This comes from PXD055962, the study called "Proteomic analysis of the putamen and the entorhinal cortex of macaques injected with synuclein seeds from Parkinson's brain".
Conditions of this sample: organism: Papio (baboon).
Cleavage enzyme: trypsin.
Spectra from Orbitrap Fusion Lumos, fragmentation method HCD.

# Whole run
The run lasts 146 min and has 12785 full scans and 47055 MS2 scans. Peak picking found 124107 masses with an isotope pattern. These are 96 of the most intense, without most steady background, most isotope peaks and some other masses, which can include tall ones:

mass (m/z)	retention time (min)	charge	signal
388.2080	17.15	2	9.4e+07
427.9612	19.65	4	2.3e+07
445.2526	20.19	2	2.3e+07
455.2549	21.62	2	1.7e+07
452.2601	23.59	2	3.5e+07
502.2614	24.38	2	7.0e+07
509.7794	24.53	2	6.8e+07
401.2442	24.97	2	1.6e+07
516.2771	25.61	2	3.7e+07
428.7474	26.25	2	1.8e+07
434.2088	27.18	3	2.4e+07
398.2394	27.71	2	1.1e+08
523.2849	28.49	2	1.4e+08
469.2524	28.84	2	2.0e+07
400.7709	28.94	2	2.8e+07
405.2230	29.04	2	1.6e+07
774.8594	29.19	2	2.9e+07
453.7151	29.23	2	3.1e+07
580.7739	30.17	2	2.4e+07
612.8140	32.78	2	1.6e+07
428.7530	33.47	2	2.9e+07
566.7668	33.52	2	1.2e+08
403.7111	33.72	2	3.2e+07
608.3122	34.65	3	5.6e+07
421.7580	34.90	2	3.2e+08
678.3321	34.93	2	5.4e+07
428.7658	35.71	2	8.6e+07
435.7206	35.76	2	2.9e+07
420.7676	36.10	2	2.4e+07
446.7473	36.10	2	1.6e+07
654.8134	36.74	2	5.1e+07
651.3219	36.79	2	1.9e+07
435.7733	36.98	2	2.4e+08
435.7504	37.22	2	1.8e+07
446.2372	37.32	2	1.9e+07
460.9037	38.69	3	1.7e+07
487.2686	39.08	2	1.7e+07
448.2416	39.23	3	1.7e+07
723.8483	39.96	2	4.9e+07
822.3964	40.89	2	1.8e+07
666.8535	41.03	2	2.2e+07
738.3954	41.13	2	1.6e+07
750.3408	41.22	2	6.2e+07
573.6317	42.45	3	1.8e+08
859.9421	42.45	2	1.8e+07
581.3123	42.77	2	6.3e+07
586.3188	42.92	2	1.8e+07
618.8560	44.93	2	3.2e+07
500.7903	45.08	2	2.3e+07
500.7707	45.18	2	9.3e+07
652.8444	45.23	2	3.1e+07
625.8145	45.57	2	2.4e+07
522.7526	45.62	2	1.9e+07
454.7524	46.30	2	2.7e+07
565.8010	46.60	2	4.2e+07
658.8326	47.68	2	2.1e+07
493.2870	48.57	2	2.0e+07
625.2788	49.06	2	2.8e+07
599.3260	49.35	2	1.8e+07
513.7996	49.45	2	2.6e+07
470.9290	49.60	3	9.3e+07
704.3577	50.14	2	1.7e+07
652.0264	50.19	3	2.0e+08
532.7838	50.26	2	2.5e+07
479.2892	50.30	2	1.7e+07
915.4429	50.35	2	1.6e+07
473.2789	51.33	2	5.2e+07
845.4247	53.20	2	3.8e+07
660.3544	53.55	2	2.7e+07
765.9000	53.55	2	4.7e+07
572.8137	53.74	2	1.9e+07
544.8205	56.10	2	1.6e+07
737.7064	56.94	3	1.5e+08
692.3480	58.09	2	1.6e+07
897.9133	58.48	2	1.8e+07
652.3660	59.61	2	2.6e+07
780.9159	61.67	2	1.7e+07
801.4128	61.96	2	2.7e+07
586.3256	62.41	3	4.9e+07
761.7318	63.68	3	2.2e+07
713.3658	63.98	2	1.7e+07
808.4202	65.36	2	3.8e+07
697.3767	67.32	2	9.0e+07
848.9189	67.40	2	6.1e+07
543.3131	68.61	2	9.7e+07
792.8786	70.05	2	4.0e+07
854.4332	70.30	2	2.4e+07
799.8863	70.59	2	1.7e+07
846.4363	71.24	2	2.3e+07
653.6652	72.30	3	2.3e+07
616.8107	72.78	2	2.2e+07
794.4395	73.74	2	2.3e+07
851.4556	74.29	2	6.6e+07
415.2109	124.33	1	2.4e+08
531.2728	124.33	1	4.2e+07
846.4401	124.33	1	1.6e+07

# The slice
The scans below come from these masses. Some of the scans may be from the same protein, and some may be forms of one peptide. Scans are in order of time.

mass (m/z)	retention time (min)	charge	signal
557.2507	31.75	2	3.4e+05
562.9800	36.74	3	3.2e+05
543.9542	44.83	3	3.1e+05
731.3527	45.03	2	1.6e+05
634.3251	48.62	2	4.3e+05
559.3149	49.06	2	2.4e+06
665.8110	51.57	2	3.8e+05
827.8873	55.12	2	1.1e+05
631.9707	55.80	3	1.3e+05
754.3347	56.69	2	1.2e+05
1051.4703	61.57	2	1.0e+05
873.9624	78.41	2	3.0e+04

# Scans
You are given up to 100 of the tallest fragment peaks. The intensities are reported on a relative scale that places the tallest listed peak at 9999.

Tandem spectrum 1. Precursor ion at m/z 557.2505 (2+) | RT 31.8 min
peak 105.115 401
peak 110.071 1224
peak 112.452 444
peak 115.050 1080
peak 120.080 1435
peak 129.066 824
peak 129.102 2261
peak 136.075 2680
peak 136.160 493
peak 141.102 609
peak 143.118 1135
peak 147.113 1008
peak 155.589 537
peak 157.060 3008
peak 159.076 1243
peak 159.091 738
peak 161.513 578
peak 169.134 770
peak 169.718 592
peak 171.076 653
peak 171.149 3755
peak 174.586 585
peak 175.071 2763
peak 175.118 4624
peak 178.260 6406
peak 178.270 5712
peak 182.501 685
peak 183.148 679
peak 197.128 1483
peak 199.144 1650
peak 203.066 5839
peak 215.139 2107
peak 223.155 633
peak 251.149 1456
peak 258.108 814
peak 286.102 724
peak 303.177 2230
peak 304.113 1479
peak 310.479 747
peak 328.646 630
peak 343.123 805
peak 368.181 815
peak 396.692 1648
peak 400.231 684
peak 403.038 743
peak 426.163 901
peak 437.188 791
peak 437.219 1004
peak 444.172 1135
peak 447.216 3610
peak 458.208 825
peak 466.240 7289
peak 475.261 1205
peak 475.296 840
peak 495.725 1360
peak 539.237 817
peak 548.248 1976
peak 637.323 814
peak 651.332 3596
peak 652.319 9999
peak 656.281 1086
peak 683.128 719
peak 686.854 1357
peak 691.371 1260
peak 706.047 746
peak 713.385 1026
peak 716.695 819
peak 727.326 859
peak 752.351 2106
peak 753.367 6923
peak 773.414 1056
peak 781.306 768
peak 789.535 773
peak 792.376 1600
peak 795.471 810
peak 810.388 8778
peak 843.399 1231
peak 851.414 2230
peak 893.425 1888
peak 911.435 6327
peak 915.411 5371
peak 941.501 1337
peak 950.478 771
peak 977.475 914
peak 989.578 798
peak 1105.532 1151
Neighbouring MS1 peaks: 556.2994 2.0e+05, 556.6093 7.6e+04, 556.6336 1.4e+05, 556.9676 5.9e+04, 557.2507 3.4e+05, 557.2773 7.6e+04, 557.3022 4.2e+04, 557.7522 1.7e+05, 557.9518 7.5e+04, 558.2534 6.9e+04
Top candidate: SDTGTWYQR (prob. 99%)
Assigned peaks:
- 136.075: immonium Y
- 159.076: TG internal
- 159.091: immonium W
- 175.071: a2
- 175.118: y1
- 203.066: b2
- 286.102: b3-H2O
- 303.177: y2
- 304.113: b3
- 343.123: b4-H2O
- 368.181: y5-H2O++
- 396.692: y6-H2O++
- 444.172: b5-H2O
- 447.216: y7-H2O++
- 466.240: y3
- 548.248: precursor-H2O++
- 652.319: y4
- 753.367: y5
- 792.376: y6-H2O
- 810.388: y6
- 893.425: y7-H2O
- 911.435: y7

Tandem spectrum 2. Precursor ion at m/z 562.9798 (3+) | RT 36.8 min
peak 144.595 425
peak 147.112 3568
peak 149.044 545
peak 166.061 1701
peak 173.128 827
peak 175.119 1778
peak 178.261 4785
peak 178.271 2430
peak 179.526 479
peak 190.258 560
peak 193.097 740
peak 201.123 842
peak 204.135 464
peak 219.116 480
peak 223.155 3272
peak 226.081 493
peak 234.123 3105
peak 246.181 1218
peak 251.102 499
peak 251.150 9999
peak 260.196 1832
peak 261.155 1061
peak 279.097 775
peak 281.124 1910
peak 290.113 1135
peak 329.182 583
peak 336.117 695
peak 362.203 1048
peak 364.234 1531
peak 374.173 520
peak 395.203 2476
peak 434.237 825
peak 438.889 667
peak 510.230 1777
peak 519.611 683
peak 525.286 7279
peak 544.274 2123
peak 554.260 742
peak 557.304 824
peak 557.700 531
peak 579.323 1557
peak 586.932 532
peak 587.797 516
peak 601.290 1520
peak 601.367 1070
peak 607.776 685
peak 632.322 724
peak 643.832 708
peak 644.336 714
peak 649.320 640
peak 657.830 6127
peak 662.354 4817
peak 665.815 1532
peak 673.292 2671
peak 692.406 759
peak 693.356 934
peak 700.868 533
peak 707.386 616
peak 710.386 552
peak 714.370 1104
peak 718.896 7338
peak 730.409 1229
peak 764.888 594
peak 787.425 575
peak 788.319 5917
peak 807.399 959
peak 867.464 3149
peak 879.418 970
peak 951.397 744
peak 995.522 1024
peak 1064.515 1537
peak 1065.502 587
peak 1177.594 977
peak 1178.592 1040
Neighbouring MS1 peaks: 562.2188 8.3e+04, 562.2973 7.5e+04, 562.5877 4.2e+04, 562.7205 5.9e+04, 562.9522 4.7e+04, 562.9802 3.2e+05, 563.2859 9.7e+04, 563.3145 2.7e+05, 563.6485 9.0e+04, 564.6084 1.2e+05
Top candidate: LHISQLQHENNILK (prob. 99%)
Assigned peaks:
- 147.112: y1
- 173.128: IS-CO internal
- 201.123: IS internal
- 223.155: a2
- 251.150: b2
- 260.196: y2
- 329.182: ISQ internal
- 364.234: b3
- 434.237: y7++
- 525.286: y13+++
- 557.304: precursor-NH3+++
- 579.323: b5
- 601.367: y5
- 649.320: b11-NH3++
- 657.830: b11++
- 662.354: y11++
- 692.406: b6
- 710.386: y12-NH3++
- 714.370: b12++
- 718.896: y12++
- 730.409: y6
- 787.425: y13++
- 867.464: y7
- 995.522: y8
Apparently also in the isolation window: DGYDYDGYR, charge 2, m/z 562.22; its peaks: y1 175.119, b3 336.117, y3 395.203, y4 510.230, y5 673.292, y6 788.319

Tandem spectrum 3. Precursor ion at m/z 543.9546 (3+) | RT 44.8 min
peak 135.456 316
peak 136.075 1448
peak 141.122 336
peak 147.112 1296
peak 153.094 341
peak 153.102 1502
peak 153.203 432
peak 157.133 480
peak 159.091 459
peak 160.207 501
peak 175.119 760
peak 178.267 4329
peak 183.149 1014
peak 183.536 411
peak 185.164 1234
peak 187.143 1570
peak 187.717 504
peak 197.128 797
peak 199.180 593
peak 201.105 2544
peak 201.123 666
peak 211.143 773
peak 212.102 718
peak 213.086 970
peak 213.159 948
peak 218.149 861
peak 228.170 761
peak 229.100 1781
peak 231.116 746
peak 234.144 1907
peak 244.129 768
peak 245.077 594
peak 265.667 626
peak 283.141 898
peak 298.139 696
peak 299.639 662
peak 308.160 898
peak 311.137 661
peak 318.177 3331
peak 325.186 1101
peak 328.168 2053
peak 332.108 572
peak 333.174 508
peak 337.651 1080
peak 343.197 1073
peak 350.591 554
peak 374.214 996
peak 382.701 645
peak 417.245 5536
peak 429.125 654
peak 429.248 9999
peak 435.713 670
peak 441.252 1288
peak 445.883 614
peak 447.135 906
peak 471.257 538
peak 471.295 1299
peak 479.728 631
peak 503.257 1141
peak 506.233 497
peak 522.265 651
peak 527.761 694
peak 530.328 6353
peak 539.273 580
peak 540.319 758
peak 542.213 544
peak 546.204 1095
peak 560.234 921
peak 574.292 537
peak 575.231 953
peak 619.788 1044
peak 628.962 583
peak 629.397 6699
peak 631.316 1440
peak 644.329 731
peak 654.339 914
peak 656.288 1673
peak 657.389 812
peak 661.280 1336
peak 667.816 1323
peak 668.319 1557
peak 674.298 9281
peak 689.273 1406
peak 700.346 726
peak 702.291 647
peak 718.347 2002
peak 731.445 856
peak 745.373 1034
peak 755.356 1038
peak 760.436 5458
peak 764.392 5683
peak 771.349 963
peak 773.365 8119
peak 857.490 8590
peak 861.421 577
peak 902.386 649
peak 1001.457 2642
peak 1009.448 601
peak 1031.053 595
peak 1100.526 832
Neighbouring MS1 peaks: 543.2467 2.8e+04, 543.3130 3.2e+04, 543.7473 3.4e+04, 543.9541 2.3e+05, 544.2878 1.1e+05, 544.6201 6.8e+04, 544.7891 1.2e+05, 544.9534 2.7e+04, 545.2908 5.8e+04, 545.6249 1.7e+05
Top candidate: VKDSEDVPMVLVGNK (prob. 99%)
Assigned peaks:
- 147.112: y1
- 185.164: VL-CO internal
- 197.128: VP internal
- 201.105: PM-CO internal
- 211.143: b2-NH3
- 213.159: VL internal
- 228.170: b2
- 229.100: PM internal
- 231.116: MV internal
- 244.129: y2-NH3
- 245.077: ED internal
- 265.667: y5++
- 318.177: y3
- 325.186: b3-H2O
- 328.168: VPM internal
- 332.108: DSE internal
- 337.651: b6++
- 343.197: b3
- 417.245: y4
- 429.248: y8++
- 435.713: b8++
- 441.252: PMVL internal
- 447.135: DSED internal
- 530.328: y5
- 540.319: PMVLV internal
- 629.397: y6
- 644.329: y12++
- 656.288: b6-H2O
- 674.298: b6
- 745.373: a7
- 755.356: b7-H2O
- 760.436: y7
- 773.365: b7
- 857.490: y8
- 1001.457: b9
- 1100.526: b10

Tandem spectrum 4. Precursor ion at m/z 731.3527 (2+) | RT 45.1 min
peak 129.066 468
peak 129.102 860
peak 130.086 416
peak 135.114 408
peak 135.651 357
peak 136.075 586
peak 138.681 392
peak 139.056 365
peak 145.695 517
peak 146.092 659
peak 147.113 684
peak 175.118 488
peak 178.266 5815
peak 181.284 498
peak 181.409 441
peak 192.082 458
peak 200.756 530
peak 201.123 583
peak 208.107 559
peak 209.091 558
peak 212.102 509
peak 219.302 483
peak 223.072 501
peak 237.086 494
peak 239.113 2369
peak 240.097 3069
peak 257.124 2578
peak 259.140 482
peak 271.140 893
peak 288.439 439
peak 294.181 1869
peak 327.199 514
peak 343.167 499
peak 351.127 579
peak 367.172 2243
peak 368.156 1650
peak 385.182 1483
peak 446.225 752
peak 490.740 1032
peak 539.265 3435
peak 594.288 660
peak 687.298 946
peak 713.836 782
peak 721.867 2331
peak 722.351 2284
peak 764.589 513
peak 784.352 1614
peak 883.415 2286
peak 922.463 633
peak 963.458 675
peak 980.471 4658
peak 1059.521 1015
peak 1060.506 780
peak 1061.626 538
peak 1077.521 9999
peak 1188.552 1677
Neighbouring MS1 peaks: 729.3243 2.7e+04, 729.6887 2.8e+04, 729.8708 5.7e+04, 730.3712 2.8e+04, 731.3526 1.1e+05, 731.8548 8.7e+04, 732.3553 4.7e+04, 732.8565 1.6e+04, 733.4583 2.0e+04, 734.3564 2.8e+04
Top candidate: QQQPPPETFDFK (prob. 99%)
Assigned peaks:
- 129.102: y1-H2O
- 130.086: y1-NH3
- 147.113: y1
- 239.113: b2-H2O
- 240.097: b2-NH3
- 257.124: b2
- 294.181: y2
- 367.172: b3-H2O
- 368.156: b3-NH3
- 385.182: b3
- 490.740: y8++
- 539.265: y9++
- 594.288: y10-H2O++
- 687.298: PPETFD internal
- 722.351: precursor-H2O++
- 883.415: y7
- 980.471: y8
- 1059.521: y9-H2O
- 1060.506: y9-NH3
- 1077.521: y9
- 1188.552: y10-NH3

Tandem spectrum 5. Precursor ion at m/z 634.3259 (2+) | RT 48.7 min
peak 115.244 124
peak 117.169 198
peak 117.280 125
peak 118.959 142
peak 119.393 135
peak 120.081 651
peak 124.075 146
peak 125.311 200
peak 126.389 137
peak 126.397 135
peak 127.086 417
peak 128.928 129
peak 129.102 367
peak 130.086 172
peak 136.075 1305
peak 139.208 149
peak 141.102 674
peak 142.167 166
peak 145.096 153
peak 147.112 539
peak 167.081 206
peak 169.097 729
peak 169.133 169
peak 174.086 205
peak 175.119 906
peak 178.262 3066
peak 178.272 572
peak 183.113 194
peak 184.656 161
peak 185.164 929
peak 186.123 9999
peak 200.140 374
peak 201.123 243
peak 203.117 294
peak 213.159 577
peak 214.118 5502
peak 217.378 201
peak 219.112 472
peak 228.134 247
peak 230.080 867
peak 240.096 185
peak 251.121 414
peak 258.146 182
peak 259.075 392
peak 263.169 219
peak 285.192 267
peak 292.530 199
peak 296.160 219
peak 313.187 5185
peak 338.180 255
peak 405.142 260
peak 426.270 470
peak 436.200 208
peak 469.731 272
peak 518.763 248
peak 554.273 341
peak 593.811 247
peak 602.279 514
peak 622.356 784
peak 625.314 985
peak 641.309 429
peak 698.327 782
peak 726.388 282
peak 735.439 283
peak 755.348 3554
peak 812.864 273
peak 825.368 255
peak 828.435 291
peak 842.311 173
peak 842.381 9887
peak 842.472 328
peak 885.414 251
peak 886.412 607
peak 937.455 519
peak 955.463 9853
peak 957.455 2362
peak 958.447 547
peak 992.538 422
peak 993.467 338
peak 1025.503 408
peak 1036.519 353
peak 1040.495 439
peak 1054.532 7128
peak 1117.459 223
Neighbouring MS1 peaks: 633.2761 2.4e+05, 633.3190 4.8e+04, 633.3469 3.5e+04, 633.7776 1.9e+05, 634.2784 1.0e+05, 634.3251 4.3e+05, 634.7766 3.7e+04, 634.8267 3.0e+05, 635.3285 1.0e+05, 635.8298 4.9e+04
Top candidate: NVVLSGGSTMFR (prob. 99%)
Assigned peaks:
- 120.081: immonium F
- 175.119: y1
- 183.113: LS-H2O internal
- 185.164: VL-CO internal
- 186.123: a2
- 201.123: LS internal
- 213.159: VL internal
- 214.118: b2
- 258.146: LSG internal
- 285.192: a3
- 296.160: b3-NH3
- 313.187: b3
- 426.270: b4
- 436.200: y3-NH3
- 518.763: y10-H2O++
- 554.273: y4
- 625.314: precursor-H2O++
- 641.309: y5
- 698.327: y6
- 755.348: y7
- 842.381: y8
- 937.455: y9-H2O
- 955.463: y9
- 1036.519: y10-H2O
- 1054.532: y10

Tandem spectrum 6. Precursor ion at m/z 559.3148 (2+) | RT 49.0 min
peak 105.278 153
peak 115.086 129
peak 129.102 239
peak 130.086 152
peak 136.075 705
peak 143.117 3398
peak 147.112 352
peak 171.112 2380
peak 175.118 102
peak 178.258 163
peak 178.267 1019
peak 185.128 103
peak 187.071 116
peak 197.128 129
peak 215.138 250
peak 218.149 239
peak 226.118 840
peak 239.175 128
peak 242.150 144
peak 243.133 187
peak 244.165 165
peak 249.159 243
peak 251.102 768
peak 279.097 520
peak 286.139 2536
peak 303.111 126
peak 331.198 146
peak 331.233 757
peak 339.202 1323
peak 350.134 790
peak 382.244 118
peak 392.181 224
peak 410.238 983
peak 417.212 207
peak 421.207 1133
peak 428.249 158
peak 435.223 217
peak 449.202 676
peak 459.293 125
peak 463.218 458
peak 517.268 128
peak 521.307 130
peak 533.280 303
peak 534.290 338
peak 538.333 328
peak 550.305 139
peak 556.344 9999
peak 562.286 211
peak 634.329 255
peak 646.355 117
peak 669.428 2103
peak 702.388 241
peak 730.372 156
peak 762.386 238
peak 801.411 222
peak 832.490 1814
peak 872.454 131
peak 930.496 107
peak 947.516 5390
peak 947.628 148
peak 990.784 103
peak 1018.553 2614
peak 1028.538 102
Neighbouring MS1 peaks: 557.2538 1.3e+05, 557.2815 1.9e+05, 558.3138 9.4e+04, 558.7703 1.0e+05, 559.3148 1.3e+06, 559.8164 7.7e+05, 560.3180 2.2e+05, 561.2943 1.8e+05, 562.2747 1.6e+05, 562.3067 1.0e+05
Top candidate: VADYIPQLAK (prob. 99%)
Assigned peaks:
- 129.102: y1-H2O
- 130.086: y1-NH3
- 136.075: immonium Y
- 143.117: a2
- 147.112: y1
- 171.112: b2
- 185.128: LA internal
- 187.071: AD internal
- 218.149: y2
- 226.118: PQ internal
- 242.150: QL internal
- 251.102: DY-CO internal
- 279.097: DY internal
- 286.139: b3
- 331.233: y3
- 339.202: IPQ internal
- 350.134: ADY internal
- 392.181: DYI internal
- 410.238: PQLA internal
- 421.207: a4
- 449.202: b4
- 459.293: y4
- 463.218: ADYI internal
- 534.290: a5
- 550.305: precursor-H2O++
- 556.344: y5
- 562.286: b5
- 669.428: y6
- 832.490: y7
- 930.496: y8-NH3
- 947.516: y8
- 1018.553: y9

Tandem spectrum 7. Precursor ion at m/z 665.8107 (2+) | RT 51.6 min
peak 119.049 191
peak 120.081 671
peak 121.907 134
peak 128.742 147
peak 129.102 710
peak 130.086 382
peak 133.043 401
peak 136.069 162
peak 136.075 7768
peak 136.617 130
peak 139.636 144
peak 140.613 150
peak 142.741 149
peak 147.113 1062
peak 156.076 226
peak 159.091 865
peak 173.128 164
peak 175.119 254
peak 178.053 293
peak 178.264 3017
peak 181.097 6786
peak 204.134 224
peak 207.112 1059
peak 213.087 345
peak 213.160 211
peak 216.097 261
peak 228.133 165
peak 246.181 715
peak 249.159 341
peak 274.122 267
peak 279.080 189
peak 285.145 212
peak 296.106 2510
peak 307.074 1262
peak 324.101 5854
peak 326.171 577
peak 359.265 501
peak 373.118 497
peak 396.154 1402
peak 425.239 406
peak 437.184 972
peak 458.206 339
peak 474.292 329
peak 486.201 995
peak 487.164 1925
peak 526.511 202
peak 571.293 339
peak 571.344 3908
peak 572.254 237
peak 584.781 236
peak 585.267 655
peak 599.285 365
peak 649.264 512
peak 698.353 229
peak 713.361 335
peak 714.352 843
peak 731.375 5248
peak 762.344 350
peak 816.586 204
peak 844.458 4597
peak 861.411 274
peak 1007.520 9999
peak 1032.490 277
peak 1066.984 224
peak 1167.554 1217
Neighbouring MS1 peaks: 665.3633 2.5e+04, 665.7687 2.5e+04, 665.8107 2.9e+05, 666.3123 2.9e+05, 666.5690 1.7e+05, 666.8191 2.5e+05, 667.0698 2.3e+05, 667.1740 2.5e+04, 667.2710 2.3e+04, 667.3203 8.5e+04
Top candidate: YC(cam)YIC(cam)PDIVK (prob. 99%)
Assigned peaks:
- 129.102: y1-H2O
- 130.086: y1-NH3
- 133.043: immonium C(cam)
- 136.075: immonium Y
- 147.113: y1
- 213.087: PD internal
- 213.160: IV internal
- 246.181: y2
- 274.122: IC(cam) internal
- 296.106: a2
- 324.101: b2
- 326.171: PDI internal
- 359.265: y3
- 373.118: C(cam)PD internal
- 425.239: PDIV internal
- 437.184: C(cam)YI internal
- 474.292: y4
- 486.201: IC(cam)PD internal
- 487.164: b3
- 571.344: y5
- 713.361: y6-H2O
- 714.352: y6-NH3
- 731.375: y6
- 844.458: y7
- 1007.520: y8
- 1167.554: y9

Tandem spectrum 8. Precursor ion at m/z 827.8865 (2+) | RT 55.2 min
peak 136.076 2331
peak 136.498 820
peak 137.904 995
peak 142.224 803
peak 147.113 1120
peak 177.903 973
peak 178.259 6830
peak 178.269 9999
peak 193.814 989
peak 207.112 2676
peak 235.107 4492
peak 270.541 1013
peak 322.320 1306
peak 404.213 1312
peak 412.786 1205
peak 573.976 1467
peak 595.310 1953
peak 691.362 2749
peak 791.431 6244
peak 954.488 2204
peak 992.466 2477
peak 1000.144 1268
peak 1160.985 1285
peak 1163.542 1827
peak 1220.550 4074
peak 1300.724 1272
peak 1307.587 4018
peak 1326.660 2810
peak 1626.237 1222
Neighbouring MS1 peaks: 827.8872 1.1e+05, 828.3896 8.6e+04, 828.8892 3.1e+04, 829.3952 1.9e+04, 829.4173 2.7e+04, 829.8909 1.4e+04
Top candidate: YALSGGNWDSISDAAK (prob. 99%)
Assigned peaks:
- 136.076: immonium Y
- 147.113: y1
- 207.112: a2
- 235.107: b2
- 404.213: y4
- 691.362: y7
- 992.466: y9
- 1163.542: y11
- 1220.550: y12
- 1307.587: y13

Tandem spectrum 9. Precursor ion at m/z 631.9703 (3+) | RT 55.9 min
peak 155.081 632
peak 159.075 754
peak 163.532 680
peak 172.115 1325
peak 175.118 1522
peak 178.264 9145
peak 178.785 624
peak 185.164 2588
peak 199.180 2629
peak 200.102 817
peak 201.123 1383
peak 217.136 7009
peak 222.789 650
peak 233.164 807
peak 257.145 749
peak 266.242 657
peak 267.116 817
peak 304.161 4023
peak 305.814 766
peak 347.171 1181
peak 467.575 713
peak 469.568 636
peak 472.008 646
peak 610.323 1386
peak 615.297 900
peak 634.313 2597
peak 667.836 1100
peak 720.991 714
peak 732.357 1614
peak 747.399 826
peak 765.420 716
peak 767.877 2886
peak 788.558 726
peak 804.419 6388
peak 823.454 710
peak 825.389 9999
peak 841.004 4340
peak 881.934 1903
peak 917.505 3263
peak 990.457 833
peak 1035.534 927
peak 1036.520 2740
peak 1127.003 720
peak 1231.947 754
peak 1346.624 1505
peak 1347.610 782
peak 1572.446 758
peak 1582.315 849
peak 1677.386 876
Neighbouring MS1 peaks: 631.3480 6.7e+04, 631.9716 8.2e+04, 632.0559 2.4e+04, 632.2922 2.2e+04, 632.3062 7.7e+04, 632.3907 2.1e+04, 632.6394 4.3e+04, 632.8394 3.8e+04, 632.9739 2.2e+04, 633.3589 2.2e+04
Top candidate: MLDAEDLVYTARPDER (prob. 99%)
Assigned peaks:
- 175.118: y1
- 217.136: a2
- 304.161: y2
- 610.323: y10++
- 667.836: y11++
- 732.357: y12++
- 767.877: y13++
- 825.389: y14++
- 881.934: y15++
- 990.457: y8-NH3

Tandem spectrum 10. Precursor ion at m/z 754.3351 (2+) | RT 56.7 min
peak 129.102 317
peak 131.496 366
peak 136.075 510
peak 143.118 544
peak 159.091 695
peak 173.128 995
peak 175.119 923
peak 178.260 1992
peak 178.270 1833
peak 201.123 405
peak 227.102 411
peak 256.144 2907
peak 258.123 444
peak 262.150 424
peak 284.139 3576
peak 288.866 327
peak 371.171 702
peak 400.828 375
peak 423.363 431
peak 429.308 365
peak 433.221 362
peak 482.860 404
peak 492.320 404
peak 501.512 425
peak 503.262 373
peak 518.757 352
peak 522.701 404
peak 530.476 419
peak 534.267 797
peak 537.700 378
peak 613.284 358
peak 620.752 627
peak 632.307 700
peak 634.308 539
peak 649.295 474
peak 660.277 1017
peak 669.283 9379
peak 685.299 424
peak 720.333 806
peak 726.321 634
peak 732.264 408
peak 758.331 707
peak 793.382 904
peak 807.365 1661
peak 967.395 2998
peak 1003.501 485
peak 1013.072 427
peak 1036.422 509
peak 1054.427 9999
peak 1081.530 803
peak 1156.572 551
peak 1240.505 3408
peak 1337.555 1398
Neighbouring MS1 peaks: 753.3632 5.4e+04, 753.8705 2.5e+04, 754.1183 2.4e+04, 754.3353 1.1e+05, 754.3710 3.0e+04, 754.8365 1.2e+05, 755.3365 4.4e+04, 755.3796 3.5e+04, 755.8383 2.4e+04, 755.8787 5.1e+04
Top candidate: GLPWSC(cam)SADEVMR (prob. 99%)
Assigned peaks:
- 143.118: a2
- 159.091: immonium W
- 175.119: y1
- 256.144: PW-CO internal
- 284.139: PW internal
- 371.171: PWS internal
- 534.267: y4
- 620.752: y10++
- 649.295: y5
- 660.277: y11-H2O++
- 669.283: y11++
- 720.333: y6
- 807.365: y7
- 967.395: y8
- 1036.422: y9-H2O
- 1054.427: y9
- 1240.505: y10
- 1337.555: y11

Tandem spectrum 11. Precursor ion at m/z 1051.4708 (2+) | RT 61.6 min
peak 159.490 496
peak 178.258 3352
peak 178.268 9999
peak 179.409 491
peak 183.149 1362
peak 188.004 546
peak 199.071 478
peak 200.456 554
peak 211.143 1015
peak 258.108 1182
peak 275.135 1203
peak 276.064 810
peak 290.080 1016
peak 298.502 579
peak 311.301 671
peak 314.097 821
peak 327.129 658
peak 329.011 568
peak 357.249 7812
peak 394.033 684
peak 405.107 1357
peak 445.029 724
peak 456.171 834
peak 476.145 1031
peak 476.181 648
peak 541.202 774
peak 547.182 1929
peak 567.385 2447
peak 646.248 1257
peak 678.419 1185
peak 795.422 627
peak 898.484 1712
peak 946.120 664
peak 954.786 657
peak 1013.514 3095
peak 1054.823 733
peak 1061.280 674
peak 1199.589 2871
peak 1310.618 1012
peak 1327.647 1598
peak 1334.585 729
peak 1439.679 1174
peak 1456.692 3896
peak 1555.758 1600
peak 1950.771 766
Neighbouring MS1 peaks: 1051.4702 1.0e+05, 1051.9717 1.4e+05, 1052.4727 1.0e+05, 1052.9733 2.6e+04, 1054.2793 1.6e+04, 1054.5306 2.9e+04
Top candidate: AADC(cam)EVEQWDSDEPIPIK (prob. 99%)
Assigned peaks:
- 183.149: PI-CO internal
- 211.143: PI internal
- 258.108: b3
- 276.064: DC(cam) internal
- 290.080: C(cam)E internal
- 357.249: y3
- 405.107: DC(cam)E internal
- 476.145: ADC(cam)E internal
- 547.182: b5
- 567.385: y5
- 646.248: b6
- 678.419: y6-H2O
- 898.484: y8
- 1013.514: y9
- 1199.589: y10
- 1310.618: y11-NH3
- 1327.647: y11
- 1456.692: y12
- 1555.758: y13

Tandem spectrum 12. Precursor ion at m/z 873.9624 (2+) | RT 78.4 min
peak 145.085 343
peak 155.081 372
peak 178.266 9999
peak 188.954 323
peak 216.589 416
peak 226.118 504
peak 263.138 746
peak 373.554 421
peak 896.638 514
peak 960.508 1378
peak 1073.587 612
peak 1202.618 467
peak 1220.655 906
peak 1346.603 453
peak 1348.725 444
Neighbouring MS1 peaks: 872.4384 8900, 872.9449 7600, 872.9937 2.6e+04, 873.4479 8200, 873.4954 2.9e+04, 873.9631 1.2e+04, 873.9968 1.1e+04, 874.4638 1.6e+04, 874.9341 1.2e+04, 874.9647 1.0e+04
Top candidate: LGMPQFLSGEAQSLLR (prob. 90%)
Assigned peaks:
- 960.508: y9
- 1073.587: y10
- 1220.655: y11
- 1348.725: y12

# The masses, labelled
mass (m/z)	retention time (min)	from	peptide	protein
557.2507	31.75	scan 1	SDTGTWYQR	SV2A
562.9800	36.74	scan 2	LHISQLQHENNILK	DCTN1
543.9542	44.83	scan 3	VKDSEDVPMVLVGNK	small monomeric GTPase (A0A2I3NH01)
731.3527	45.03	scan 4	QQQPPPETFDFK	DCTN1
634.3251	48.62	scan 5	NVVLSGGSTMFR	Actin related protein 3B (A0A2I3M7K2)
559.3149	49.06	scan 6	VADYIPQLAK	GLS
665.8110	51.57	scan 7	YC(cam)YIC(cam)PDIVK	Actin related protein 3B (A0A2I3M7K2)
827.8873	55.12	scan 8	YALSGGNWDSISDAAK	RPS6KA2
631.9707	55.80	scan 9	MLDAEDLVYTARPDER	a variant or close relative of ACTN2
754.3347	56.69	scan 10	GLPWSC(cam)SADEVMR	HNRNPH2
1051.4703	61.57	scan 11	AADC(cam)EVEQWDSDEPIPIK	GRHPR
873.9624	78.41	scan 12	LGMPQFLSGEAQSLLR	RPS6KA2

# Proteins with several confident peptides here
- Scans 2 and 4: 2 peptides of Dynactin subunit 1 (DCTN1, A0A8I5NN68, Papio anubis). These scans cover residues 700-711 and 1257-1270 of its 1433 residues.
- Scans 5 and 7: 2 peptides of Actin related protein 3B (A0A2I3M7K2, Papio anubis). These scans cover residues 231-240 and 318-329 of its 418 residues.
- Scans 8 and 12: 2 peptides of Ribosomal protein S6 kinase (RPS6KA2, A0A2I3LMZ3, Papio anubis). These scans cover residues 297-312 and 639-654 of its 741 residues.